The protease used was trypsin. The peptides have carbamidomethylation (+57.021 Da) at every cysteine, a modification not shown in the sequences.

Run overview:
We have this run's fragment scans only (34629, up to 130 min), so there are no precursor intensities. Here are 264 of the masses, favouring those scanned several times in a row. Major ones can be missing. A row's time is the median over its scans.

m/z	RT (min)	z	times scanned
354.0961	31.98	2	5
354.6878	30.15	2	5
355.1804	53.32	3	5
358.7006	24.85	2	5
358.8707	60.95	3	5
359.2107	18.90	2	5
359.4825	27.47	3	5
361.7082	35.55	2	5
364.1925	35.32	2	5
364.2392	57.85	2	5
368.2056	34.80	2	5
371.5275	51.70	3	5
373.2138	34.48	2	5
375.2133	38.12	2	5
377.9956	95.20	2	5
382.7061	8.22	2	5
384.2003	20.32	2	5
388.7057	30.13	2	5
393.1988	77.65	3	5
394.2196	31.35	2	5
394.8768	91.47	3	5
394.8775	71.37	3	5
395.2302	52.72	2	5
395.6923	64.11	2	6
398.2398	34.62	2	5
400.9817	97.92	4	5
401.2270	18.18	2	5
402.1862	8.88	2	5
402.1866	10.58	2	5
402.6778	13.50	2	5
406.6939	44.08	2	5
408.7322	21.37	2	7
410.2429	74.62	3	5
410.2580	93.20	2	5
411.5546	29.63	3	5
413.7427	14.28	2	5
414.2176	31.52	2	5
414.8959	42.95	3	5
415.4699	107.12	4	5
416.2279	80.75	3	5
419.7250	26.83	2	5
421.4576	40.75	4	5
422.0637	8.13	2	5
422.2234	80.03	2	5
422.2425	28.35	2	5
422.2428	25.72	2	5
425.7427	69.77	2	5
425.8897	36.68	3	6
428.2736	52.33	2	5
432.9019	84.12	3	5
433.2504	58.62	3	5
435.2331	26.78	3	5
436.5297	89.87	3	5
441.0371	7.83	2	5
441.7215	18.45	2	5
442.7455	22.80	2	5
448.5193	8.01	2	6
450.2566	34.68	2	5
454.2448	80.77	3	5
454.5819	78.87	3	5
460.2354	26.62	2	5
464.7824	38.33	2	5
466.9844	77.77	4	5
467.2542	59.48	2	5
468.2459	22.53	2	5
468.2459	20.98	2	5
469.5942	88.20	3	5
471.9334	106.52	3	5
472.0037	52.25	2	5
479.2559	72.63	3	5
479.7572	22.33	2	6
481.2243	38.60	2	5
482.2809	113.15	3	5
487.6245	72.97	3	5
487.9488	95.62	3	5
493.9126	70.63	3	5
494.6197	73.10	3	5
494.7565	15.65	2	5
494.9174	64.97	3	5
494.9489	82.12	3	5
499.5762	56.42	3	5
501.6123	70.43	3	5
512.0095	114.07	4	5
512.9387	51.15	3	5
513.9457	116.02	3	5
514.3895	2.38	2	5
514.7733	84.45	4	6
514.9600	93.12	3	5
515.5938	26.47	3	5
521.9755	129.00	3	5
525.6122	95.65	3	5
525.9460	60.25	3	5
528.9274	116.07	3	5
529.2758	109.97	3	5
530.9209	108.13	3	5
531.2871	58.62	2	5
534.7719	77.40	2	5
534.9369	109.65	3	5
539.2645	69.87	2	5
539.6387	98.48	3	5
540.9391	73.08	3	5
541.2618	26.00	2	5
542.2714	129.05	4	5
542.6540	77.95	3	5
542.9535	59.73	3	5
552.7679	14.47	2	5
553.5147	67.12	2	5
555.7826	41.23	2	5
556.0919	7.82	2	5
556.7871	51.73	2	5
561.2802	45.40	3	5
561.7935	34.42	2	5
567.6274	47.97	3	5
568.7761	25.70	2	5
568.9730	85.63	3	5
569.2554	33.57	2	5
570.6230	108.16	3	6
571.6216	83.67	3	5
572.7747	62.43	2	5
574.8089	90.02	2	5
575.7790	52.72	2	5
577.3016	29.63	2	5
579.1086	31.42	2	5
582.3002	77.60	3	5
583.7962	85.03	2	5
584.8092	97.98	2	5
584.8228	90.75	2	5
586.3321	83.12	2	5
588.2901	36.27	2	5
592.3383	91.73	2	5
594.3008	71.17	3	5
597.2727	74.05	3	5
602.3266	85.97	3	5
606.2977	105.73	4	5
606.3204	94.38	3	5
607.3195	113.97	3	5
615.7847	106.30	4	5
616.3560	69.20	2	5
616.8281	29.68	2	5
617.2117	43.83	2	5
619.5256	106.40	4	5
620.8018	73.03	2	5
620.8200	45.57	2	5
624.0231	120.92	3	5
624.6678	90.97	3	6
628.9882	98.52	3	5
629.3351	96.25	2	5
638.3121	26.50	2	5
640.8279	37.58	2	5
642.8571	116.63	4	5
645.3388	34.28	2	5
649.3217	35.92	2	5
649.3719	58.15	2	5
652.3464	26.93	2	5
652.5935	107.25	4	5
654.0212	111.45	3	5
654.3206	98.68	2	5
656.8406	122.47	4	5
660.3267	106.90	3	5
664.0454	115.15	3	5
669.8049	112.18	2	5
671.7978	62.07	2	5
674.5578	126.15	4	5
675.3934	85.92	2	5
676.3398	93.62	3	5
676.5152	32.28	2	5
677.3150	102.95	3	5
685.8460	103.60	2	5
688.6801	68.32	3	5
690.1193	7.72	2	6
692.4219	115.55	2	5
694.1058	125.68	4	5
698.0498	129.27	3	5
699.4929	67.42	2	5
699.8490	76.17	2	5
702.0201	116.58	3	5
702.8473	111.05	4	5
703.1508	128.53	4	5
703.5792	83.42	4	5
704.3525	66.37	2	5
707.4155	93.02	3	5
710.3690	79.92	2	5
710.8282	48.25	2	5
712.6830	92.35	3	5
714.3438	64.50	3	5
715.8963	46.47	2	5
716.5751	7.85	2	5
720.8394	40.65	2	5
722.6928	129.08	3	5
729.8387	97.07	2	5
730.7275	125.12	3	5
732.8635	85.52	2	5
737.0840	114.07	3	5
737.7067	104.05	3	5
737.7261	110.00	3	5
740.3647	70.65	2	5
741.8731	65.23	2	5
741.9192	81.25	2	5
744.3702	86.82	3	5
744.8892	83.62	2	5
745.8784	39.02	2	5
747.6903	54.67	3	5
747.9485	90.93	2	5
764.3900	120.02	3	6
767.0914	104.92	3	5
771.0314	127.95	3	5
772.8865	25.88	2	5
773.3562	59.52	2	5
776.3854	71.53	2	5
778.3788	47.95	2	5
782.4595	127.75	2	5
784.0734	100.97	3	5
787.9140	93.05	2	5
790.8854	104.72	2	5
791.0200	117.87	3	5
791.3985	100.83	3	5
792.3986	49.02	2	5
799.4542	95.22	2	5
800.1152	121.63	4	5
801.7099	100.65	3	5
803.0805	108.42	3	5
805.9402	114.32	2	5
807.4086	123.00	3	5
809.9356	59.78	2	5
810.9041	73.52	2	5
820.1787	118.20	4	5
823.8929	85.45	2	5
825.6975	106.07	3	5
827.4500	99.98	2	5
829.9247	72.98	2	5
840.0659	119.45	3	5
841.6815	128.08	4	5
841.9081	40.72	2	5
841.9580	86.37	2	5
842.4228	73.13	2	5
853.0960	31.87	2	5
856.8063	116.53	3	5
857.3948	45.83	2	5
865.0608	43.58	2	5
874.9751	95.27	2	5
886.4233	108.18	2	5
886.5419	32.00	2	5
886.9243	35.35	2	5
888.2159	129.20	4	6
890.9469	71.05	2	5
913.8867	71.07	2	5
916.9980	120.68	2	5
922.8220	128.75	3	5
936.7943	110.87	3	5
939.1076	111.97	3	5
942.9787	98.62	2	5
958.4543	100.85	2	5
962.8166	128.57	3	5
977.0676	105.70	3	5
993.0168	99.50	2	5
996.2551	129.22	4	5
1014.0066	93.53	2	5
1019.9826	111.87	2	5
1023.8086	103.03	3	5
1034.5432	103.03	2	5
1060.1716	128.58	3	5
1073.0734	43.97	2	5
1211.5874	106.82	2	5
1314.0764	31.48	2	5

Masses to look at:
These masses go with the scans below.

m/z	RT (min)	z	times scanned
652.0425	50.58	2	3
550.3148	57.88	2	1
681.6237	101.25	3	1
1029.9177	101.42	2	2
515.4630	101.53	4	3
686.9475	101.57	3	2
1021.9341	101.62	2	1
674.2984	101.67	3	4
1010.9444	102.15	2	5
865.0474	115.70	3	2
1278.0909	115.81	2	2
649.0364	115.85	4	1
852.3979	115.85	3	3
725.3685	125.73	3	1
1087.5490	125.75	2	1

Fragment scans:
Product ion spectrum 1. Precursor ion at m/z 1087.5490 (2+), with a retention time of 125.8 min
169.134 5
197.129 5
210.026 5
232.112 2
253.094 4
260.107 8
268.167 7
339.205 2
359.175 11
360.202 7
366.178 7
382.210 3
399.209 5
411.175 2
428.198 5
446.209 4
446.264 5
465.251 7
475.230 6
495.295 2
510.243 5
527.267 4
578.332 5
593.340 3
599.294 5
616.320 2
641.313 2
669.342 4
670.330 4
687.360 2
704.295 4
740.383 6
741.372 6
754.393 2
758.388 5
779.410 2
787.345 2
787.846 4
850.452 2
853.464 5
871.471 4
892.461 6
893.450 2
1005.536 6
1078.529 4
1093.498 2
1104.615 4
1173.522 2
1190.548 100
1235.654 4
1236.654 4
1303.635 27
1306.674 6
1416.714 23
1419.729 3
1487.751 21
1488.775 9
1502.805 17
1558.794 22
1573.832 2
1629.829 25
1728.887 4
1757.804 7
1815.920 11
Ranking:
1. QMVSVAAALIPFLENDDANR 99%
Ions assigned:
169.134 5 none
197.129 5 none
210.026 5 none
232.112 2 a2
253.094 4 none
260.107 8 b2
268.167 7 none
339.205 2 none
359.175 11 b3
360.202 7 y3
366.178 7 none
382.210 3 none
399.209 5 none
411.175 2 none
428.198 5 b4-H2O
446.209 4 b4
446.264 5 none
465.251 7 none
475.230 6 y4
495.295 2 none
510.243 5 none
527.267 4 b5-H2O
578.332 5 none
593.340 3 none
599.294 5 b6-NH3
616.320 2 b6
641.313 2 none
669.342 4 b7-H2O
670.330 4 b7-NH3
687.360 2 b7
704.295 4 y6
740.383 6 b8-H2O
741.372 6 b8-NH3
754.393 2 none
758.388 5 b8
779.410 2 none
787.345 2 none
787.846 4 none
850.452 2 none
853.464 5 b9-H2O
871.471 4 b9
892.461 6 none
893.450 2 none
1005.536 6 none
1078.529 4 none
1093.498 2 y9
1104.615 4 none
1173.522 2 y10-NH3
1190.548 100 y10
1235.654 4 none
1236.654 4 none
1303.635 27 y11
1306.674 6 none
1416.714 23 y12
1419.729 3 none
1487.751 21 y13
1488.775 9 none
1502.805 17 none
1558.794 22 y14
1573.832 2 none
1629.829 25 y15
1728.887 4 y16
1757.804 7 none
1815.920 11 y17

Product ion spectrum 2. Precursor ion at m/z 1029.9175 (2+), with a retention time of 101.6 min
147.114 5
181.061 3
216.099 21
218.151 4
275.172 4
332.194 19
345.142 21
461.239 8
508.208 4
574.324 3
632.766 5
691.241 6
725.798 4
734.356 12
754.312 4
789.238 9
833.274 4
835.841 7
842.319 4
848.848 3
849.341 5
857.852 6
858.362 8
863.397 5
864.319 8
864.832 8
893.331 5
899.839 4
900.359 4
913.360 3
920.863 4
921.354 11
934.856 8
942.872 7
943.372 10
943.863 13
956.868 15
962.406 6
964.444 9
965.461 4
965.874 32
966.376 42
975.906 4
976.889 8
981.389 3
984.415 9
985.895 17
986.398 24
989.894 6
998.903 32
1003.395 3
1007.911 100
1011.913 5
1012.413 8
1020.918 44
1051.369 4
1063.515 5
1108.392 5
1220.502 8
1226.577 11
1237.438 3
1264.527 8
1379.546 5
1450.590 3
Ranking:
1. SQEYTADYVTECLEGGAK + a calcium ion in place of two protons (+37.947 Da) (site open) 90%
Ions assigned:
147.114 5 y1
181.061 3 none
216.099 21 b2
218.151 4 y2
275.172 4 y3
332.194 19 y4
345.142 21 b3
461.239 8 y5
508.208 4 b4
574.324 3 y6
632.766 5 none
691.241 6 none
725.798 4 y13(2+)
734.356 12 y7
754.312 4 none
789.238 9 none
833.274 4 b7
835.841 7 none
842.319 4 none
848.848 3 y15-H2O(2+)
849.341 5 y15-NH3(2+)
857.852 6 y15(2+)
858.362 8 none
863.397 5 y8
864.319 8 none
864.832 8 none
893.331 5 none
899.839 4 none
900.359 4 none
913.360 3 none
920.863 4 none
921.354 11 none
934.856 8 none
942.872 7 none
943.372 10 none
943.863 13 none
956.868 15 none
962.406 6 none
964.444 9 y9
965.461 4 none
965.874 32 none
966.376 42 none
975.906 4 none
976.889 8 none
981.389 3 none
984.415 9 none
985.895 17 none
986.398 24 y17(2+)
989.894 6 none
998.903 32 none
1003.395 3 none
1007.911 100 none
1011.913 5 none
1012.413 8 none
1020.918 44 precursor-H2O(2+)
1051.369 4 none
1063.515 5 y10
1108.392 5 none
1220.502 8 none
1226.577 11 y11
1237.438 3 none
1264.527 8 none
1379.546 5 y12
1450.590 3 y13

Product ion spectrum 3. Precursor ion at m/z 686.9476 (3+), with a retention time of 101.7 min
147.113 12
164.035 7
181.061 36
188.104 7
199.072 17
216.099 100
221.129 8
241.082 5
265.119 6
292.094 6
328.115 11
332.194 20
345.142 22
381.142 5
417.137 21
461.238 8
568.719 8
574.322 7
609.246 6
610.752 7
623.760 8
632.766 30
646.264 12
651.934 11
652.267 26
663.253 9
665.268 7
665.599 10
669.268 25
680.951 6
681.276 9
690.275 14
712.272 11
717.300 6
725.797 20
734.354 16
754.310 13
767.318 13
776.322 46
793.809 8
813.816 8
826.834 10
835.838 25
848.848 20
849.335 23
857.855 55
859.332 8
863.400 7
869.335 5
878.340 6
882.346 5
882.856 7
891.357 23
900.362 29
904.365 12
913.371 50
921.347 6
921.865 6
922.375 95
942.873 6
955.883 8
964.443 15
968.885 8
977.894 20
The same neutral mass as scan 2, at another charge and at about the same time. The peaks in common include scan 2's y4, y5, y6, y7, y8, y9, y13(2+) and y15(2+).
Ranking:
1. SQEYTADYVTECLEGGAK with a calcium ion in place of two protons (+37.947 Da); the site is not settled 90%
Ions assigned:
147.113 12 y1
164.035 7 none
181.061 36 none
188.104 7 a2
199.072 17 b2-NH3
216.099 100 b2
221.129 8 none
241.082 5 none
265.119 6 internal YT
292.094 6 none
328.115 11 b3-NH3
332.194 20 y4
345.142 22 b3
381.142 5 none
417.137 21 none
461.238 8 y5
568.719 8 none
574.322 7 y6
609.246 6 none
610.752 7 none
623.760 8 none
632.766 30 none
646.264 12 none
651.934 11 none
652.267 26 none
663.253 9 none
665.268 7 none
665.599 10 none
669.268 25 none
680.951 6 precursor-H2O(3+)
681.276 9 precursor-NH3(3+)
690.275 14 y12(2+)
712.272 11 none
717.300 6 none
725.797 20 y13(2+)
734.354 16 y7
754.310 13 none
767.318 13 y14-H2O(2+)
776.322 46 y14(2+)
793.809 8 none
813.816 8 none
826.834 10 none
835.838 25 none
848.848 20 y15-H2O(2+)
849.335 23 y15-NH3(2+)
857.855 55 y15(2+)
859.332 8 none
863.400 7 y8
869.335 5 none
878.340 6 none
882.346 5 none
882.856 7 none
891.357 23 none
900.362 29 none
904.365 12 none
913.371 50 y16-H2O(2+)
921.347 6 none
921.865 6 none
922.375 95 y16(2+)
942.873 6 none
955.883 8 none
964.443 15 y9
968.885 8 none
977.894 20 y17-NH3(2+)

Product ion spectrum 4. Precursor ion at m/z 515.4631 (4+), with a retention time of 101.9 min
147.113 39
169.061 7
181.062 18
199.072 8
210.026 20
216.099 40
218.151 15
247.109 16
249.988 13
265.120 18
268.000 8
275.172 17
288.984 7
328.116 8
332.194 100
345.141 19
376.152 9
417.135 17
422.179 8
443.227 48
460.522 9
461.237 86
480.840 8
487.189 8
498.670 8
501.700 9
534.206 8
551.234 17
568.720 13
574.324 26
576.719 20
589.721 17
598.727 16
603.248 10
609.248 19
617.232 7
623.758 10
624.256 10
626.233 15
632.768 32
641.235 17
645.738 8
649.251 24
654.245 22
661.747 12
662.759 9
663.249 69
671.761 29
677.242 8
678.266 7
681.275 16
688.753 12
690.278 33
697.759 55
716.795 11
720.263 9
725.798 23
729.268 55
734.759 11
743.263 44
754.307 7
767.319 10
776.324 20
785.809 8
The same neutral mass and time as scan 2, whose b2, b3, y2, y3, y4, y5, y6 and y13(2+) recur. So this is probably the same peptide, though this scan can't settle it alone.
Ranking: unknown

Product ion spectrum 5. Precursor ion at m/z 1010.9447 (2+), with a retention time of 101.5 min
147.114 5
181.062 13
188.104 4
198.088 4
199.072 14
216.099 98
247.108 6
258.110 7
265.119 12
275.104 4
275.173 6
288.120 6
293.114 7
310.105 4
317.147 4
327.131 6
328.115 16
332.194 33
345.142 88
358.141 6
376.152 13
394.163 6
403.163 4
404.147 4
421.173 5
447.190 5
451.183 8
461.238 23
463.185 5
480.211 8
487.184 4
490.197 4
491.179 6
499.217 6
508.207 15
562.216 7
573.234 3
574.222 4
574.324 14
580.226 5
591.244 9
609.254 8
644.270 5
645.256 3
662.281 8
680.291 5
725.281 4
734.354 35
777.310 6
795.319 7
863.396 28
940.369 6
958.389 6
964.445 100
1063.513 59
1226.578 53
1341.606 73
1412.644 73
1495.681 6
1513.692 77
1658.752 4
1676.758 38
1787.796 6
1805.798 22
Relative to scan 2, the neutral mass is about 37.95 Da lighter. The peaks in common include scan 2's y4, y5, y6, y7, y8, y9, y10 and y11. Moved by the same mass: scan 2's b7 to 795.319, y12 to 1341.606, y13 to 1412.644.
Ranking:
1. SQEYTADYVTECLEGGAK 99%
Ions assigned:
147.114 5 y1
181.062 13 none
188.104 4 a2
198.088 4 b2-H2O
199.072 14 b2-NH3
216.099 98 b2
247.108 6 internal YT-H2O
258.110 7 internal QE
265.119 12 internal YT
275.104 4 internal EY-H2O
275.173 6 y3
288.120 6 internal TAD
293.114 7 internal EY
310.105 4 none
317.147 4 a3
327.131 6 b3-H2O
328.115 16 b3-NH3
332.194 33 y4
345.142 88 b3
358.141 6 none
376.152 13 internal EYT-H2O
394.163 6 internal EYT
403.163 4 internal ECL
404.147 4 none
421.173 5 internal QEY
447.190 5 none
451.183 8 internal YTAD
461.238 23 y5
463.185 5 none
480.211 8 a4
487.184 4 none
490.197 4 b4-H2O
491.179 6 b4-NH3
499.217 6 none
508.207 15 b4
562.216 7 none
573.234 3 none
574.222 4 none
574.324 14 y6
580.226 5 none
591.244 9 b5-H2O
609.254 8 b5
644.270 5 none
645.256 3 none
662.281 8 b6-H2O
680.291 5 b6
725.281 4 none
734.354 35 y7
777.310 6 b7-H2O
795.319 7 b7
863.396 28 y8
940.369 6 b8-H2O
958.389 6 b8
964.445 100 y9
1063.513 59 y10
1226.578 53 y11
1341.606 73 y12
1412.644 73 y13
1495.681 6 y14-H2O
1513.692 77 y14
1658.752 4 y15-H2O
1676.758 38 y15
1787.796 6 y16-H2O
1805.798 22 y16

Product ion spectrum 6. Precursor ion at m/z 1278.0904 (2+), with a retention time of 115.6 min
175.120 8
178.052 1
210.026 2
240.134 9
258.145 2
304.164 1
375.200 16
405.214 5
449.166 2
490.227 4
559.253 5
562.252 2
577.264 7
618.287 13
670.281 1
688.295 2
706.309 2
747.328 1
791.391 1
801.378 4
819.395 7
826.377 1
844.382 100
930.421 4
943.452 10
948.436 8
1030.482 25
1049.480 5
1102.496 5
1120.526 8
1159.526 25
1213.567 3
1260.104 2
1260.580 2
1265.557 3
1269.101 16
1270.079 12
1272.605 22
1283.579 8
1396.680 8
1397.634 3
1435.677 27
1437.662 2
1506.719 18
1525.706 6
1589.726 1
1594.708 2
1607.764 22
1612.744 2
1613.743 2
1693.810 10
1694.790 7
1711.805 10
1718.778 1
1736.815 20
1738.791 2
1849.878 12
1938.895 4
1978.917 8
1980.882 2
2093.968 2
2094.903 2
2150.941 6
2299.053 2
Ranking:
1. EKFGDELETAYLESVPEGADAER 99%
Ions assigned:
175.120 8 y1
178.052 1 none
210.026 2 none
240.134 9 b2-H2O
258.145 2 b2
304.164 1 y2
375.200 16 y3
405.214 5 b3
449.166 2 internal FGDE
490.227 4 y4
559.253 5 b5-H2O
562.252 2 none
577.264 7 b5
618.287 13 y6
670.281 1 none
688.295 2 b6-H2O
706.309 2 b6
747.328 1 y7
791.391 1 a7
801.378 4 b7-H2O
819.395 7 b7
826.377 1 y8-H2O
844.382 100 y8
930.421 4 b8-H2O
943.452 10 y9
948.436 8 b8
1030.482 25 y10
1049.480 5 b9
1102.496 5 b10-H2O
1120.526 8 b10
1159.526 25 y11
1213.567 3 y22(2+)
1260.104 2 none
1260.580 2 none
1265.557 3 b11-H2O
1269.101 16 precursor-H2O(2+)
1270.079 12 none
1272.605 22 y12
1283.579 8 b11
1396.680 8 b12
1397.634 3 none
1435.677 27 y13
1437.662 2 none
1506.719 18 y14
1525.706 6 b13
1589.726 1 y15-H2O
1594.708 2 b14-H2O
1607.764 22 y15
1612.744 2 b14
1613.743 2 b14+i
1693.810 10 b15-H2O
1694.790 7 b15-NH3
1711.805 10 b15
1718.778 1 y16-H2O
1736.815 20 y16
1738.791 2 none
1849.878 12 y17
1938.895 4 none
1978.917 8 y18
1980.882 2 none
2093.968 2 y19
2094.903 2 none
2150.941 6 none
2299.053 2 none

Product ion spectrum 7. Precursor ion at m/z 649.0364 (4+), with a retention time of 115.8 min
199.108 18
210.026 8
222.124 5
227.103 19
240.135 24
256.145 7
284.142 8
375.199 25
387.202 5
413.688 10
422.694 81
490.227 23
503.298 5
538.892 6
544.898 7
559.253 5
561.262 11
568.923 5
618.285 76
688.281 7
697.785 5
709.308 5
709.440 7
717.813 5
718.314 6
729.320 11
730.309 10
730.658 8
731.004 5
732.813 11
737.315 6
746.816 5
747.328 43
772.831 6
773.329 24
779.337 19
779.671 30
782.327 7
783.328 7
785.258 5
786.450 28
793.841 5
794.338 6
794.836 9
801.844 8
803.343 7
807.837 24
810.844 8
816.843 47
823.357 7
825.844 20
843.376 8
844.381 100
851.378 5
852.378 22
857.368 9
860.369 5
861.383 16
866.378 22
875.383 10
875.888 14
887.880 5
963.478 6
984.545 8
Relative to scan 6, the neutral mass is about 37.95 Da heavier. Recurring here: that scan's y3, y4, y6, y7 and y8.
Ranking:
1. EKFGDELETAYLESVPEGADAER, carrying a calcium ion in place of two protons (+37.947 Da) at an undetermined site 90%
Ions assigned:
199.108 18 internal PE-CO
210.026 8 none
222.124 5 none
227.103 19 internal PE
240.135 24 b2-H2O
256.145 7 none
284.142 8 none
375.199 25 y3
387.202 5 b3-H2O
413.688 10 y8-H2O(2+)
422.694 81 y8(2+)
490.227 23 y4
503.298 5 none
538.892 6 none
544.898 7 none
559.253 5 b5-H2O
561.262 11 y5
568.923 5 none
618.285 76 y6
688.281 7 none
697.785 5 none
709.308 5 none
709.440 7 none
717.813 5 none
718.314 6 none
729.320 11 y7-H2O
730.309 10 none
730.658 8 none
731.004 5 none
732.813 11 none
737.315 6 y13(2+)
746.816 5 none
747.328 43 y7
772.831 6 y14(2+)
773.329 24 b13-H2O(2+)
779.337 19 none
779.671 30 none
782.327 7 b13(2+)
783.328 7 none
785.258 5 none
786.450 28 none
793.841 5 none
794.338 6 none
794.836 9 none
801.844 8 none
803.343 7 none
807.837 24 none
810.844 8 none
816.843 47 b14-H2O(2+)
823.357 7 y15(2+)
825.844 20 b14(2+)
843.376 8 none
844.381 100 y8
851.378 5 none
852.378 22 none
857.368 9 none
860.369 5 none
861.383 16 none
866.378 22 b15-H2O(2+)
875.383 10 b15(2+)
875.888 14 b15(2+)+i
887.880 5 y16(2+)
963.478 6 none
984.545 8 none

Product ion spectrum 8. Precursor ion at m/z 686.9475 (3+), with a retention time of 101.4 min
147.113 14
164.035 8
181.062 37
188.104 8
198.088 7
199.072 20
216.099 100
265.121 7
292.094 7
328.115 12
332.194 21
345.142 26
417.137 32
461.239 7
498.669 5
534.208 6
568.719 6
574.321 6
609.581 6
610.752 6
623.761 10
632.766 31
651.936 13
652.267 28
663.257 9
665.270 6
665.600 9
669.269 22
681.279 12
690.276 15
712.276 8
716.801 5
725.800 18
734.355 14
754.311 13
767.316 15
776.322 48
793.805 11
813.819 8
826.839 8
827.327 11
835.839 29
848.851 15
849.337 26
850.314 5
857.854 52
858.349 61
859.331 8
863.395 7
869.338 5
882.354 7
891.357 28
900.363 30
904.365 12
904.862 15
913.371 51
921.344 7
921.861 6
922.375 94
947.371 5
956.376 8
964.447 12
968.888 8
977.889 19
The same neutral mass as scan 2, at another charge and at about the same time. Recurring here: scan 2's y4, y5, y6, y7, y8, y9, y13(2+) and y15(2+).
Ranking:
1. SQEYTADYVTECLEGGAK + a calcium ion in place of two protons (+37.947 Da) (site open) 90%
Ions assigned:
147.113 14 y1
164.035 8 none
181.062 37 none
188.104 8 a2
198.088 7 b2-H2O
199.072 20 b2-NH3
216.099 100 b2
265.121 7 internal YT
292.094 7 none
328.115 12 b3-NH3
332.194 21 y4
345.142 26 b3
417.137 32 none
461.239 7 y5
498.669 5 none
534.208 6 none
568.719 6 none
574.321 6 y6
609.581 6 none
610.752 6 none
623.761 10 none
632.766 31 none
651.936 13 none
652.267 28 none
663.257 9 none
665.270 6 none
665.600 9 none
669.269 22 none
681.279 12 precursor-NH3(3+)
690.276 15 y12(2+)
712.276 8 none
716.801 5 none
725.800 18 y13(2+)
734.355 14 y7
754.311 13 none
767.316 15 y14-H2O(2+)
776.322 48 y14(2+)
793.805 11 none
813.819 8 none
826.839 8 none
827.327 11 none
835.839 29 none
848.851 15 y15-H2O(2+)
849.337 26 y15-NH3(2+)
850.314 5 none
857.854 52 y15(2+)
858.349 61 y15(2+)+i
859.331 8 none
863.395 7 y8
869.338 5 none
882.354 7 none
891.357 28 none
900.363 30 none
904.365 12 none
904.862 15 none
913.371 51 y16-H2O(2+)
921.344 7 none
921.861 6 none
922.375 94 y16(2+)
947.371 5 none
956.376 8 none
964.447 12 y9
968.888 8 none
977.889 19 y17-NH3(2+)

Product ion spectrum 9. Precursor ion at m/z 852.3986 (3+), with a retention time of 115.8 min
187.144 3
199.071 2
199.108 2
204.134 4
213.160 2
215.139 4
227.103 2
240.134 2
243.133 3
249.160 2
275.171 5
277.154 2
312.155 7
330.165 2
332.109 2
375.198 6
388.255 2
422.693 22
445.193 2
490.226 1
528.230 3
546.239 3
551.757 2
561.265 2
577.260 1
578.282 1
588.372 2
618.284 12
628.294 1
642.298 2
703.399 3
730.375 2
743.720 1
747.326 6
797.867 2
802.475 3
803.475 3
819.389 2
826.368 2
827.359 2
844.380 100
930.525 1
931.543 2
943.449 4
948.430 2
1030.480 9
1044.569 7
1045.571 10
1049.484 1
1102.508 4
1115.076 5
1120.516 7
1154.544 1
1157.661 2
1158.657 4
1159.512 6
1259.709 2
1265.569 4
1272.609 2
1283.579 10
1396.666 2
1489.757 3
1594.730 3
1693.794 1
The same neutral mass as scan 6, in a different charge state and at about the same time. The peaks in common include that scan's y4, y6, y7, y8, y9, y10, y11 and y12.
Ranking:
1. EKFGDELETAYLESVPEGADAER 99%
Ions assigned:
187.144 3 none
199.071 2 none
199.108 2 internal PE-CO
204.134 4 none
213.160 2 none
215.139 4 none
227.103 2 internal PE
240.134 2 b2-H2O
243.133 3 internal EL
249.160 2 internal YL-CO
275.171 5 none
277.154 2 internal YL
312.155 7 none
330.165 2 none
332.109 2 none
375.198 6 y3
388.255 2 none
422.693 22 y8(2+)
445.193 2 none
490.226 1 y4
528.230 3 none
546.239 3 none
551.757 2 b10-H2O(2+)
561.265 2 y5
577.260 1 b5
578.282 1 none
588.372 2 none
618.284 12 y6
628.294 1 y12-NH3(2+)
642.298 2 b11(2+)
703.399 3 none
730.375 2 none
743.720 1 none
747.326 6 y7
797.867 2 b14-H2O(2+)
802.475 3 none
803.475 3 none
819.389 2 b7
826.368 2 y8-H2O
827.359 2 y8-NH3
844.380 100 y8
930.525 1 none
931.543 2 none
943.449 4 y9
948.430 2 b8
1030.480 9 y10
1044.569 7 none
1045.571 10 none
1049.484 1 b9
1102.508 4 b10-H2O
1115.076 5 none
1120.516 7 b10
1154.544 1 none
1157.661 2 none
1158.657 4 none
1159.512 6 y11
1259.709 2 none
1265.569 4 b11-H2O
1272.609 2 y12
1283.579 10 b11
1396.666 2 b12
1489.757 3 none
1594.730 3 b14-H2O
1693.794 1 b15-H2O
Apparently also in the isolation window: LTDDTINQVDSLLAGK (2+, m/z 851.95): y2 204.134, b2 215.139, y3 275.171, b3 330.165, y4 388.255, b4 445.193, b5 546.239, y6 588.372, y7 703.399, y9 930.525, y10 1044.569

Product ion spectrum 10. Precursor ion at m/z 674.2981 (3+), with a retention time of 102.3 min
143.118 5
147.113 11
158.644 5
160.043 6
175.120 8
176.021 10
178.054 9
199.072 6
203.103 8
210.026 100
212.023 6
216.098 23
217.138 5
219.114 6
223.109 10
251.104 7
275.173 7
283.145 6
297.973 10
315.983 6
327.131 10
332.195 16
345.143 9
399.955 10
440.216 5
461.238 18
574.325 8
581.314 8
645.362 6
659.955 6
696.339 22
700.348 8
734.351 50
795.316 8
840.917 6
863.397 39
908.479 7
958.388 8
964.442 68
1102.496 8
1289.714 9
Same neutral mass as scan 5, at another charge. The peaks in common include that scan's y1, y3, y4, y5, y6, y7, y8 and y9.
Ranking:
1. SQEYTADYVTECLEGGAK 99%
Ions assigned:
143.118 5 none
147.113 11 y1
158.644 5 none
160.043 6 none
175.120 8 none
176.021 10 none
178.054 9 none
199.072 6 b2-NH3
203.103 8 none
210.026 100 none
212.023 6 none
216.098 23 b2
217.138 5 none
219.114 6 none
223.109 10 none
251.104 7 none
275.173 7 y3
283.145 6 none
297.973 10 none
315.983 6 none
327.131 10 b3-H2O
332.195 16 y4
345.143 9 b3
399.955 10 none
440.216 5 none
461.238 18 y5
574.325 8 y6
581.314 8 none
645.362 6 none
659.955 6 none
696.339 22 none
700.348 8 none
734.351 50 y7
795.316 8 b7
840.917 6 none
863.397 39 y8
908.479 7 none
958.388 8 b8
964.442 68 y9
1102.496 8 none
1289.714 9 none

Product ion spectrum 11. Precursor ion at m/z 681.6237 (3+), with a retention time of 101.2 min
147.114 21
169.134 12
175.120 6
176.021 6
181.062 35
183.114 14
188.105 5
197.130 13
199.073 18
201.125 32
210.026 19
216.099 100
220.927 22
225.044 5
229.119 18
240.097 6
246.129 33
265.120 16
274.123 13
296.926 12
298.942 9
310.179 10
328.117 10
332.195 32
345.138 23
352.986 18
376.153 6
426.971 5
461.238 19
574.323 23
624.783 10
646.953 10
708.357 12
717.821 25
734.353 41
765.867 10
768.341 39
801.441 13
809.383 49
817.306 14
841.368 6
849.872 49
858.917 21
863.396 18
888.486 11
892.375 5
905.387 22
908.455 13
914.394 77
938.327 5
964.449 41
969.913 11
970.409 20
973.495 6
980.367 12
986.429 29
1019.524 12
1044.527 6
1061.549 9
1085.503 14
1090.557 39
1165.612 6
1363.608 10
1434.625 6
Compared with scan 5, the neutral mass is about 21.97 Da heavier. Recurring here: scan 5's b3, y1, y4, y5, y6, y7, y8 and y9. Shifted by that mass: that scan's b7 to 817.306, b8 to 980.367, y13 to 1434.625.
Ranking:
1. SQEYTADYVTECLEGGAK with a sodium ion in place of a proton (+21.982 Da) (unlocalised) 90%
Ions assigned:
147.114 21 y1
169.134 12 none
175.120 6 none
176.021 6 none
181.062 35 none
183.114 14 none
188.105 5 a2
197.130 13 none
199.073 18 b2-NH3
201.125 32 y2-NH3
210.026 19 none
216.099 100 b2
220.927 22 none
225.044 5 none
229.119 18 none
240.097 6 none
246.129 33 internal CL-CO
265.120 16 internal YT
274.123 13 internal CL
296.926 12 none
298.942 9 none
310.179 10 none
328.117 10 b3-NH3
332.195 32 y4
345.138 23 b3
352.986 18 none
376.153 6 none
426.971 5 none
461.238 19 y5
574.323 23 y6
624.783 10 none
646.953 10 none
708.357 12 none
717.821 25 y13(2+)
734.353 41 y7
765.867 10 none
768.341 39 y14(2+)
801.441 13 none
809.383 49 none
817.306 14 b7
841.368 6 y15-NH3(2+)
849.872 49 y15(2+)
858.917 21 none
863.396 18 y8
888.486 11 none
892.375 5 none
905.387 22 y16-H2O(2+)
908.455 13 none
914.394 77 y16(2+)
938.327 5 none
964.449 41 y9
969.913 11 y17-NH3(2+)
970.409 20 y17-NH3(2+)+i
973.495 6 none
980.367 12 b8
986.429 29 none
1019.524 12 none
1044.527 6 none
1061.549 9 none
1085.503 14 none
1090.557 39 none
1165.612 6 none
1363.608 10 none
1434.625 6 y13

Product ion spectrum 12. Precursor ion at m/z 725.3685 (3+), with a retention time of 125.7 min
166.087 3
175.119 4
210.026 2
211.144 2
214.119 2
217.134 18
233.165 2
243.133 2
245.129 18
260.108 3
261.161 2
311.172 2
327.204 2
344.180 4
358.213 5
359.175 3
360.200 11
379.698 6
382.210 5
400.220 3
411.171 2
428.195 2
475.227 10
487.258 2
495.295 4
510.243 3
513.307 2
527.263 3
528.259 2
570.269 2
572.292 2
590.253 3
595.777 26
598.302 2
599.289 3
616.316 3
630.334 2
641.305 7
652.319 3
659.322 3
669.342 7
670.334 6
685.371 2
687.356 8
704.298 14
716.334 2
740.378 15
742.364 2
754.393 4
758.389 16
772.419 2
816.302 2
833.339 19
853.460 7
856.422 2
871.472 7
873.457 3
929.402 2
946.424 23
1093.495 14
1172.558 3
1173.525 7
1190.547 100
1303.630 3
The same neutral mass as scan 1, at another charge and at about the same time. Recurring here: scan 1's b8, b9, y3, y4, y6, y9, y10 and y11.
Ranking:
1. QMVSVAAALIPFLENDDANR 99%
Ions assigned:
166.087 3 none
175.119 4 y1
210.026 2 none
211.144 2 internal IP
214.119 2 internal AAA
217.134 18 internal PF-CO
233.165 2 internal FL-CO
243.133 2 internal LE
245.129 18 internal PF
260.108 3 b2
261.161 2 internal FL
311.172 2 none
327.204 2 internal AAAL
344.180 4 none
358.213 5 internal IPF
359.175 3 b3
360.200 11 y3
379.698 6 none
382.210 5 none
400.220 3 none
411.171 2 none
428.195 2 b4-H2O
475.227 10 y4
487.258 2 internal PFLE
495.295 4 none
510.243 3 none
513.307 2 none
527.263 3 b5-H2O
528.259 2 none
570.269 2 none
572.292 2 none
590.253 3 y5
595.777 26 y10(2+)
598.302 2 b6-H2O
599.289 3 b6-NH3
616.316 3 b6
630.334 2 none
641.305 7 none
652.319 3 y11(2+)
659.322 3 none
669.342 7 b7-H2O
670.334 6 none
685.371 2 none
687.356 8 b7
704.298 14 y6
716.334 2 none
740.378 15 b8-H2O
742.364 2 none
754.393 4 none
758.389 16 b8
772.419 2 none
816.302 2 none
833.339 19 y7
853.460 7 b9-H2O
856.422 2 none
871.472 7 b9
873.457 3 none
929.402 2 y8-NH3
946.424 23 y8
1093.495 14 y9
1172.558 3 none
1173.525 7 y10-NH3
1190.547 100 y10
1303.630 3 y11

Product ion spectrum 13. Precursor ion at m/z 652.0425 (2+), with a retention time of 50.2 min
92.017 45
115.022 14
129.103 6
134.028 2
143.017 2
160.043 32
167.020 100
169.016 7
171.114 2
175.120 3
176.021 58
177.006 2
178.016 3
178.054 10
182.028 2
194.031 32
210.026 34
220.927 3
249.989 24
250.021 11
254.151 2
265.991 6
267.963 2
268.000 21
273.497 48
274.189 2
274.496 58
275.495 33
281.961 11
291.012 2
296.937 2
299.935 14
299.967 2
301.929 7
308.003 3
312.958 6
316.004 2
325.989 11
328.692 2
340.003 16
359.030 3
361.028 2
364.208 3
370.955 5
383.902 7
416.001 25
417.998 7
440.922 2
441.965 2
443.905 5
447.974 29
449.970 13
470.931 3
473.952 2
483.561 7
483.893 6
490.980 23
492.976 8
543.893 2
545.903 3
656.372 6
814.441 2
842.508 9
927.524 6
Ranking: unassigned

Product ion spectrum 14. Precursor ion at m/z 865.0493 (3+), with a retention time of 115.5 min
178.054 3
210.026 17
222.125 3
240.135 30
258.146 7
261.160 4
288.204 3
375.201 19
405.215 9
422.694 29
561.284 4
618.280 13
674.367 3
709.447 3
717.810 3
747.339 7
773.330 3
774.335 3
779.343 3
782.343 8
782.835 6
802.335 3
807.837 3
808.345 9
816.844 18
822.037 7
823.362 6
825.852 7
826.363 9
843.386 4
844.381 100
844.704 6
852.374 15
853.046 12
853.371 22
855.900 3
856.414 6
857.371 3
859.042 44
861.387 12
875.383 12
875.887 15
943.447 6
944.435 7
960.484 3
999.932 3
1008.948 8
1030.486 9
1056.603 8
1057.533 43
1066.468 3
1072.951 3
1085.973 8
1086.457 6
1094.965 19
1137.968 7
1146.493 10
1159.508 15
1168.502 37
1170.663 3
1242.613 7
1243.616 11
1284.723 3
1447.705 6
Compared with scan 9, the neutral mass is about 37.95 Da heavier. Recurring here: scan 9's y3, y6, y7, y8, y8(2+), y9 and y10.
Ranking:
1. EKFGDELETAYLESVPEGADAER + a potassium ion in place of a proton (+37.956 Da) (site open) 90%
Ions assigned:
178.054 3 none
210.026 17 none
222.125 3 none
240.135 30 b2-H2O
258.146 7 b2
261.160 4 none
288.204 3 none
375.201 19 y3
405.215 9 b3
422.694 29 y8(2+)
561.284 4 none
618.280 13 y6
674.367 3 none
709.447 3 none
717.810 3 none
747.339 7 y7
773.330 3 b13-H2O(2+)
774.335 3 none
779.343 3 y21(3+)
782.343 8 b13(2+)
782.835 6 none
802.335 3 none
807.837 3 none
808.345 9 none
816.844 18 b14-H2O(2+)
822.037 7 y22(3+)
823.362 6 y15(2+)
825.852 7 b14(2+)
826.363 9 y8-H2O
843.386 4 none
844.381 100 y8
844.704 6 none
852.374 15 none
853.046 12 none
853.371 22 none
855.900 3 none
856.414 6 none
857.371 3 none
859.042 44 precursor-H2O(3+)
861.387 12 none
875.383 12 b15(2+)
875.887 15 b15(2+)+i
943.447 6 y9
944.435 7 y17(2+)
960.484 3 none
999.932 3 y18-H2O(2+)
1008.948 8 y18(2+)
1030.486 9 y10
1056.603 8 none
1057.533 43 none
1066.468 3 y19(2+)
1072.951 3 none
1085.973 8 y20-H2O(2+)
1086.457 6 y20-NH3(2+)
1094.965 19 y20(2+)
1137.968 7 none
1146.493 10 none
1159.508 15 y21-H2O(2+)
1168.502 37 y21(2+)
1170.663 3 none
1242.613 7 none
1243.616 11 none
1284.723 3 none
1447.705 6 none

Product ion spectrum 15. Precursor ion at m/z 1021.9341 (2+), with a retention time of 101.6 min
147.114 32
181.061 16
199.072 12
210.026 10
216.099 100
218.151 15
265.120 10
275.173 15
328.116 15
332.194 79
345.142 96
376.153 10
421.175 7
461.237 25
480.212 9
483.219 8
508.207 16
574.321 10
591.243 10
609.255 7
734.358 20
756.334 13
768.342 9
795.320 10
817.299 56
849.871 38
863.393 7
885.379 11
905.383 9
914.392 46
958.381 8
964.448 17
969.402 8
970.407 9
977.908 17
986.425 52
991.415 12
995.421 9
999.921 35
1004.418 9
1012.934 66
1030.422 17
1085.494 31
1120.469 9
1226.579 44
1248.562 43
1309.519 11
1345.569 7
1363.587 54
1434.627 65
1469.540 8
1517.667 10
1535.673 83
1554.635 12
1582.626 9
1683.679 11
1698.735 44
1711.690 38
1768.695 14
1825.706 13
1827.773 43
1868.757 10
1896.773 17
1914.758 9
The same neutral mass and time as scan 11, whose y6, y7, y8, y9, y13, y14(2+), y15(2+) and y16(2+) are here too. So this is probably the same peptide, although on its own this scan gives no match.
Ranking: unknown

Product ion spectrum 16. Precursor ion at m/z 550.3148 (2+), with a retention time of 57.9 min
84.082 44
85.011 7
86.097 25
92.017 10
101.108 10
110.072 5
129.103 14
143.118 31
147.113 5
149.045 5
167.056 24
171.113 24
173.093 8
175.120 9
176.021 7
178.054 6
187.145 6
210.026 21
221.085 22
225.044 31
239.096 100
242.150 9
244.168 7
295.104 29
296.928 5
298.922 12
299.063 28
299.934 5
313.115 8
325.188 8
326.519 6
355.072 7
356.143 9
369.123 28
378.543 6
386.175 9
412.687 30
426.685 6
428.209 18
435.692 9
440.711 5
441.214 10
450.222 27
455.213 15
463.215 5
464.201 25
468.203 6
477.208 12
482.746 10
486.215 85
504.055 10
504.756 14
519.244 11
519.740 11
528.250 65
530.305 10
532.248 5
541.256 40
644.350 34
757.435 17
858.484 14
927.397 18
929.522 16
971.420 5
Ranking:
1. GIATINGNLAR 98%
Ions assigned:
84.082 44 none
85.011 7 none
86.097 25 imm. L/I
92.017 10 none
101.108 10 none
110.072 5 none
129.103 14 none
143.118 31 a2
147.113 5 none
149.045 5 none
167.056 24 none
171.113 24 b2
173.093 8 none
175.120 9 y1
176.021 7 none
178.054 6 none
187.145 6 none
210.026 21 none
221.085 22 none
225.044 31 none
239.096 100 none
242.150 9 b3
244.168 7 none
295.104 29 none
296.928 5 none
298.922 12 none
299.063 28 none
299.934 5 none
313.115 8 none
325.188 8 b4-H2O
326.519 6 none
355.072 7 none
356.143 9 none
369.123 28 none
378.543 6 none
386.175 9 none
412.687 30 none
426.685 6 none
428.209 18 none
435.692 9 none
440.711 5 none
441.214 10 none
450.222 27 none
455.213 15 none
463.215 5 none
464.201 25 none
468.203 6 none
477.208 12 none
482.746 10 none
486.215 85 none
504.055 10 none
504.756 14 none
519.244 11 none
519.740 11 none
528.250 65 none
530.305 10 y5
532.248 5 none
541.256 40 none
644.350 34 y6
757.435 17 y7
858.484 14 y8
927.397 18 none
929.522 16 y9
971.420 5 none

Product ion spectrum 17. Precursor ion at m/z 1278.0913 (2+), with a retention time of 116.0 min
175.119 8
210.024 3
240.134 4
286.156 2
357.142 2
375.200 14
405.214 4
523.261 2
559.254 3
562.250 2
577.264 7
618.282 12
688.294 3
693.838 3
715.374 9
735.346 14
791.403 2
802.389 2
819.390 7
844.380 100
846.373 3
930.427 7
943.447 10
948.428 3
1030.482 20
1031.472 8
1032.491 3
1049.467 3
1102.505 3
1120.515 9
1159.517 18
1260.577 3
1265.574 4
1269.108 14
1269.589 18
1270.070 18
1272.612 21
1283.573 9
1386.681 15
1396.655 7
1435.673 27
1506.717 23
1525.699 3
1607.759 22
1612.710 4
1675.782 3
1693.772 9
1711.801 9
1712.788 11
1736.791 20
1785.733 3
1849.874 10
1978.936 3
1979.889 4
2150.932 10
Same precursor as scan 6 and at about the same time. Shared peaks include scan 6's y11, y12, y13, y14, y15, y16, y17 and y18.
Ranking:
1. EKFGDELETAYLESVPEGADAER 99%
Ions assigned:
175.119 8 y1
210.024 3 none
240.134 4 b2-H2O
286.156 2 y2-H2O
357.142 2 none
375.200 14 y3
405.214 4 b3
523.261 2 none
559.254 3 b5-H2O
562.250 2 none
577.264 7 b5
618.282 12 y6
688.294 3 b6-H2O
693.838 3 none
715.374 9 none
735.346 14 none
791.403 2 none
802.389 2 none
819.390 7 b7
844.380 100 y8
846.373 3 none
930.427 7 b8-H2O
943.447 10 y9
948.428 3 b8
1030.482 20 y10
1031.472 8 b9-H2O
1032.491 3 none
1049.467 3 b9
1102.505 3 b10-H2O
1120.515 9 b10
1159.517 18 y11
1260.577 3 none
1265.574 4 b11-H2O
1269.108 14 precursor-H2O(2+)
1269.589 18 precursor-NH3(2+)
1270.070 18 none
1272.612 21 y12
1283.573 9 b11
1386.681 15 none
1396.655 7 b12
1435.673 27 y13
1506.717 23 y14
1525.699 3 b13
1607.759 22 y15
1612.710 4 b14
1675.782 3 none
1693.772 9 b15-H2O
1711.801 9 b15
1712.788 11 none
1736.791 20 y16
1785.733 3 none
1849.874 10 y17
1978.936 3 y18
1979.889 4 none
2150.932 10 y20

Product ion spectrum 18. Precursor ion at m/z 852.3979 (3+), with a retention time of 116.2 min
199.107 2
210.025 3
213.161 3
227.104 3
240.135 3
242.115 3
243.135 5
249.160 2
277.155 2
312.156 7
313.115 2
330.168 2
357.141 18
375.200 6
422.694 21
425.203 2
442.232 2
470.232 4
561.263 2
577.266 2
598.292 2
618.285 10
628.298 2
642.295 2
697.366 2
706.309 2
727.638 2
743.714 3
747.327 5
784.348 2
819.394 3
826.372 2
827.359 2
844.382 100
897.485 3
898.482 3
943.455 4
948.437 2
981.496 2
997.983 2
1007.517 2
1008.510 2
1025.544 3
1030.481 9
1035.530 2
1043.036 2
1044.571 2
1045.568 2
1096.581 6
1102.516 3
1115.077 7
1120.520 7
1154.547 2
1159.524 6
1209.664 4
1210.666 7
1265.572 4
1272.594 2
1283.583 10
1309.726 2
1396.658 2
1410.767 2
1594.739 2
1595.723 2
Same precursor as scan 9 and at about the same time. The peaks in common include that scan's y5, y6, y7, y8, y8(2+), y9, y10 and y11.
Ranking:
1. EKFGDELETAYLESVPEGADAER 99%
Ions assigned:
199.107 2 internal PE-CO
210.025 3 none
213.161 3 none
227.104 3 internal PE
240.135 3 b2-H2O
242.115 3 none
243.135 5 internal EL
249.160 2 internal YL-CO
277.155 2 internal YL
312.156 7 internal LES-H2O
313.115 2 none
330.168 2 internal LES
357.141 18 none
375.200 6 y3
422.694 21 y8(2+)
425.203 2 none
442.232 2 none
470.232 4 none
561.263 2 y5
577.266 2 b5
598.292 2 none
618.285 10 y6
628.298 2 y12-NH3(2+)
642.295 2 b11(2+)
697.366 2 none
706.309 2 b6
727.638 2 none
743.714 3 none
747.327 5 y7
784.348 2 none
819.394 3 b7
826.372 2 y8-H2O
827.359 2 y8-NH3
844.382 100 y8
897.485 3 none
898.482 3 none
943.455 4 y9
948.437 2 b8
981.496 2 none
997.983 2 none
1007.517 2 none
1008.510 2 none
1025.544 3 none
1030.481 9 y10
1035.530 2 none
1043.036 2 none
1044.571 2 none
1045.568 2 none
1096.581 6 none
1102.516 3 b10-H2O
1115.077 7 none
1120.520 7 b10
1154.547 2 none
1159.524 6 y11
1209.664 4 none
1210.666 7 none
1265.572 4 b11-H2O
1272.594 2 none
1283.583 10 b11
1309.726 2 none
1396.658 2 b12
1410.767 2 none
1594.739 2 b14-H2O
1595.723 2 b14-NH3

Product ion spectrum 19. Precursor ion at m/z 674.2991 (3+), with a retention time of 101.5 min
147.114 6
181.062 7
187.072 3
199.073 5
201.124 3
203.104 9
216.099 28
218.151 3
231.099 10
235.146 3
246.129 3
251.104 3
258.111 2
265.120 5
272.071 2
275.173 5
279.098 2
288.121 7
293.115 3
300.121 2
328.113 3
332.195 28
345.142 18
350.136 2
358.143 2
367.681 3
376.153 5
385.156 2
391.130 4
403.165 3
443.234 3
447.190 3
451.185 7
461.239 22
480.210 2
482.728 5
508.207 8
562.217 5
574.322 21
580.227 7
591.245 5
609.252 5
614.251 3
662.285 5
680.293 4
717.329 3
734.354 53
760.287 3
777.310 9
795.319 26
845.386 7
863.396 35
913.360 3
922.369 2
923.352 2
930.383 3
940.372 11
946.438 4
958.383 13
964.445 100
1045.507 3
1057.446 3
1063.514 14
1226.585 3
Same neutral mass as scan 5, at another charge and at about the same time. Recurring here: scan 5's y4, y5, y6, y7, y8, y9, y10 and y11.
Ranking:
1. SQEYTADYVTECLEGGAK 99%
Ions assigned:
147.114 6 y1
181.062 7 none
187.072 3 internal AD
199.073 5 b2-NH3
201.124 3 y2-NH3
203.104 9 internal TE-CO
216.099 28 b2
218.151 3 y2
231.099 10 internal TE
235.146 3 none
246.129 3 none
251.104 3 internal DY-CO
258.111 2 internal QE
265.120 5 internal YT
272.071 2 none
275.173 5 y3
279.098 2 internal DY
288.121 7 internal TAD
293.115 3 internal EY
300.121 2 none
328.113 3 b3-NH3
332.195 28 y4
345.142 18 b3
350.136 2 internal ADY
358.143 2 none
367.681 3 y7(2+)
376.153 5 none
385.156 2 internal ECL-H2O
391.130 4 internal TEC
403.165 3 internal ECL
443.234 3 none
447.190 3 none
451.185 7 internal YTAD
461.239 22 y5
480.210 2 a4
482.728 5 y9(2+)
508.207 8 b4
562.217 5 none
574.322 21 y6
580.227 7 none
591.245 5 b5-H2O
609.252 5 b5
614.251 3 none
662.285 5 b6-H2O
680.293 4 b6
717.329 3 y7-NH3
734.354 53 y7
760.287 3 none
777.310 9 b7-H2O
795.319 26 b7
845.386 7 y8-H2O
863.396 35 y8
913.360 3 none
922.369 2 none
923.352 2 none
930.383 3 a8
940.372 11 b8-H2O
946.438 4 y9-H2O
958.383 13 b8
964.445 100 y9
1045.507 3 y10-H2O
1057.446 3 b9
1063.514 14 y10
1226.585 3 y11

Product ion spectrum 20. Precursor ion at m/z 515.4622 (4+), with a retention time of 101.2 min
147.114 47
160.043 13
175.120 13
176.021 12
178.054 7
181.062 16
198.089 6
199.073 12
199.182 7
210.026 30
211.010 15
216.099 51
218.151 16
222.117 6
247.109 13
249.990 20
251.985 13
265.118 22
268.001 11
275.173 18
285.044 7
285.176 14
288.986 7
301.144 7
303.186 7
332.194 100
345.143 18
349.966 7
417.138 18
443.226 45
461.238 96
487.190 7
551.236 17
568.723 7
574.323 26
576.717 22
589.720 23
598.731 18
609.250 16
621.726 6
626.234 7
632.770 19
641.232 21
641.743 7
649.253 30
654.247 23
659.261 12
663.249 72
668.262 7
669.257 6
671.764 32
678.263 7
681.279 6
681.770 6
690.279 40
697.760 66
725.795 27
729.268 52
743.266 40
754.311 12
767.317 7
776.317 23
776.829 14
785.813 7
The same neutral mass and time as scan 2, whose b2, b3, y2, y3, y4, y5, y6 and y13(2+) recur. So this is probably the same peptide, although on its own this scan gives no match.
Ranking: no confident match

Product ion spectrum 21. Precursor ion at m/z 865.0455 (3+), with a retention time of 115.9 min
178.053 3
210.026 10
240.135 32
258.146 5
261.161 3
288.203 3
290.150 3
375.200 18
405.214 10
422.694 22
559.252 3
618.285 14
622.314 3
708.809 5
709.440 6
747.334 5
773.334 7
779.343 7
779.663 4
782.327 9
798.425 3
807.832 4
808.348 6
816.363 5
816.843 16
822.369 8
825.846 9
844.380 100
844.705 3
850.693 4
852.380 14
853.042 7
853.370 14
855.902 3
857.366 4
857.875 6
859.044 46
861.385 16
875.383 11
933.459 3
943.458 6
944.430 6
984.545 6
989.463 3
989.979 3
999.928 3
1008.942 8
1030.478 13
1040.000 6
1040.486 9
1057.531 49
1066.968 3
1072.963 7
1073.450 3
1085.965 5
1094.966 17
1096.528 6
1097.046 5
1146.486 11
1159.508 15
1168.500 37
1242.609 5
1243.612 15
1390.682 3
Same neutral mass as scan 7, in a different charge state and at about the same time. A modification may sit on another residue here, which would move the fragments between the two sites. The peaks in common include that scan's b13(2+), b14(2+), b15(2+), y3, y6, y7, y8 and y8(2+).
Ranking:
1. EKFGDELETAYLESVPEGADAER plus a calcium ion in place of two protons (+37.947 Da), site not determined 90%
Ions assigned:
178.053 3 none
210.026 10 none
240.135 32 b2-H2O
258.146 5 b2
261.161 3 none
288.203 3 none
290.150 3 none
375.200 18 y3
405.214 10 b3
422.694 22 y8(2+)
559.252 3 b5-H2O
618.285 14 y6
622.314 3 none
708.809 5 b12-H2O(2+)
709.440 6 none
747.334 5 y7
773.334 7 b13-H2O(2+)
779.343 7 none
779.663 4 none
782.327 9 b13(2+)
798.425 3 none
807.832 4 none
808.348 6 none
816.363 5 none
816.843 16 b14-H2O(2+)
822.369 8 none
825.846 9 b14(2+)
844.380 100 y8
844.705 3 none
850.693 4 none
852.380 14 none
853.042 7 none
853.370 14 none
855.902 3 none
857.366 4 none
857.875 6 none
859.044 46 precursor-H2O(3+)
861.385 16 none
875.383 11 b15(2+)
933.459 3 none
943.458 6 y9
944.430 6 none
984.545 6 none
989.463 3 none
989.979 3 none
999.928 3 y18-H2O(2+)
1008.942 8 y18(2+)
1030.478 13 y10
1040.000 6 none
1040.486 9 none
1057.531 49 none
1066.968 3 none
1072.963 7 none
1073.450 3 none
1085.965 5 y20-H2O(2+)
1094.966 17 y20(2+)
1096.528 6 none
1097.046 5 none
1146.486 11 none
1159.508 15 none
1168.500 37 y21(2+)
1242.609 5 none
1243.612 15 none
1390.682 3 none

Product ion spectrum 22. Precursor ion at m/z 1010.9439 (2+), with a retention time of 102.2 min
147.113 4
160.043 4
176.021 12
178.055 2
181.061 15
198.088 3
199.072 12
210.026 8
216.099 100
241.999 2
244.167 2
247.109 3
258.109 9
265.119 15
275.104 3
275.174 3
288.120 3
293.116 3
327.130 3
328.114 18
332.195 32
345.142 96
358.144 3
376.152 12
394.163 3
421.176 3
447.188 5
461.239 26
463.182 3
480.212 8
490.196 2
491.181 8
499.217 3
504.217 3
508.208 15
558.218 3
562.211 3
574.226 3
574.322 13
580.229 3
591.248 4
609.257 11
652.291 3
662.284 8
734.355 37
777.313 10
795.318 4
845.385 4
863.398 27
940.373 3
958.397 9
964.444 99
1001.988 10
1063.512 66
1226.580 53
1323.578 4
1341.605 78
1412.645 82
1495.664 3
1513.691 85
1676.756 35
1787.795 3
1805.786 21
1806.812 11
Same neutral mass as scan 10, at another charge and at about the same time. The peaks in common include scan 10's y1, y3, y4, y5, y6, y7, y8 and y9.
Ranking:
1. SQEYTADYVTECLEGGAK 99%
Ions assigned:
147.113 4 y1
160.043 4 none
176.021 12 none
178.055 2 none
181.061 15 none
198.088 3 b2-H2O
199.072 12 b2-NH3
210.026 8 none
216.099 100 b2
241.999 2 none
244.167 2 none
247.109 3 internal YT-H2O
258.109 9 internal QE
265.119 15 internal YT
275.104 3 internal EY-H2O
275.174 3 y3
288.120 3 internal TAD
293.116 3 internal EY
327.130 3 b3-H2O
328.114 18 b3-NH3
332.195 32 y4
345.142 96 b3
358.144 3 none
376.152 12 internal EYT-H2O
394.163 3 internal EYT
421.176 3 internal QEY
447.188 5 none
461.239 26 y5
463.182 3 none
480.212 8 a4
490.196 2 b4-H2O
491.181 8 b4-NH3
499.217 3 none
504.217 3 internal TECL
508.208 15 b4
558.218 3 none
562.211 3 none
574.226 3 none
574.322 13 y6
580.229 3 none
591.248 4 b5-H2O
609.257 11 b5
652.291 3 none
662.284 8 b6-H2O
734.355 37 y7
777.313 10 b7-H2O
795.318 4 b7
845.385 4 y8-H2O
863.398 27 y8
940.373 3 b8-H2O
958.397 9 none
964.444 99 y9
1001.988 10 none
1063.512 66 y10
1226.580 53 y11
1323.578 4 none
1341.605 78 y12
1412.645 82 y13
1495.664 3 none
1513.691 85 y14
1676.756 35 y15
1787.795 3 y16-H2O
1805.786 21 y16
1806.812 11 none

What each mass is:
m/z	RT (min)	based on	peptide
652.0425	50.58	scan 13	unknown
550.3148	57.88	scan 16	GIATINGNLAR
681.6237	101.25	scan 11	SQEYTADYVTECLEGGAK and a sodium ion in place of a proton (+21.982 Da), position not fixed by the fragments
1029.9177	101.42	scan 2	SQEYTADYVTECLEGGAK with a calcium ion in place of two protons (+37.947 Da); the site is not settled
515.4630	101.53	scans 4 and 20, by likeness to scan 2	SQEYTADYVTECLEGGAK + a calcium ion in place of two protons (+37.947 Da) (site open)
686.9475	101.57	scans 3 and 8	SQEYTADYVTECLEGGAK with a calcium ion in place of two protons (+37.947 Da); the site is not settled
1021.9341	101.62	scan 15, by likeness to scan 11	SQEYTADYVTECLEGGAK, carrying a sodium ion in place of a proton (+21.982 Da) at an undetermined site
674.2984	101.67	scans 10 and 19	SQEYTADYVTECLEGGAK
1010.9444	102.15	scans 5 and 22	SQEYTADYVTECLEGGAK
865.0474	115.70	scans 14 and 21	EKFGDELETAYLESVPEGADAER and a potassium ion in place of a proton (+37.956 Da), position not fixed by the fragments
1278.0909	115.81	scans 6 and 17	EKFGDELETAYLESVPEGADAER
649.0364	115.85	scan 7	EKFGDELETAYLESVPEGADAER, carrying a calcium ion in place of two protons (+37.947 Da) at an undetermined site
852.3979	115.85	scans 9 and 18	EKFGDELETAYLESVPEGADAER
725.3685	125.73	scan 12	QMVSVAAALIPFLENDDANR
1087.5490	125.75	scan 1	QMVSVAAALIPFLENDDANR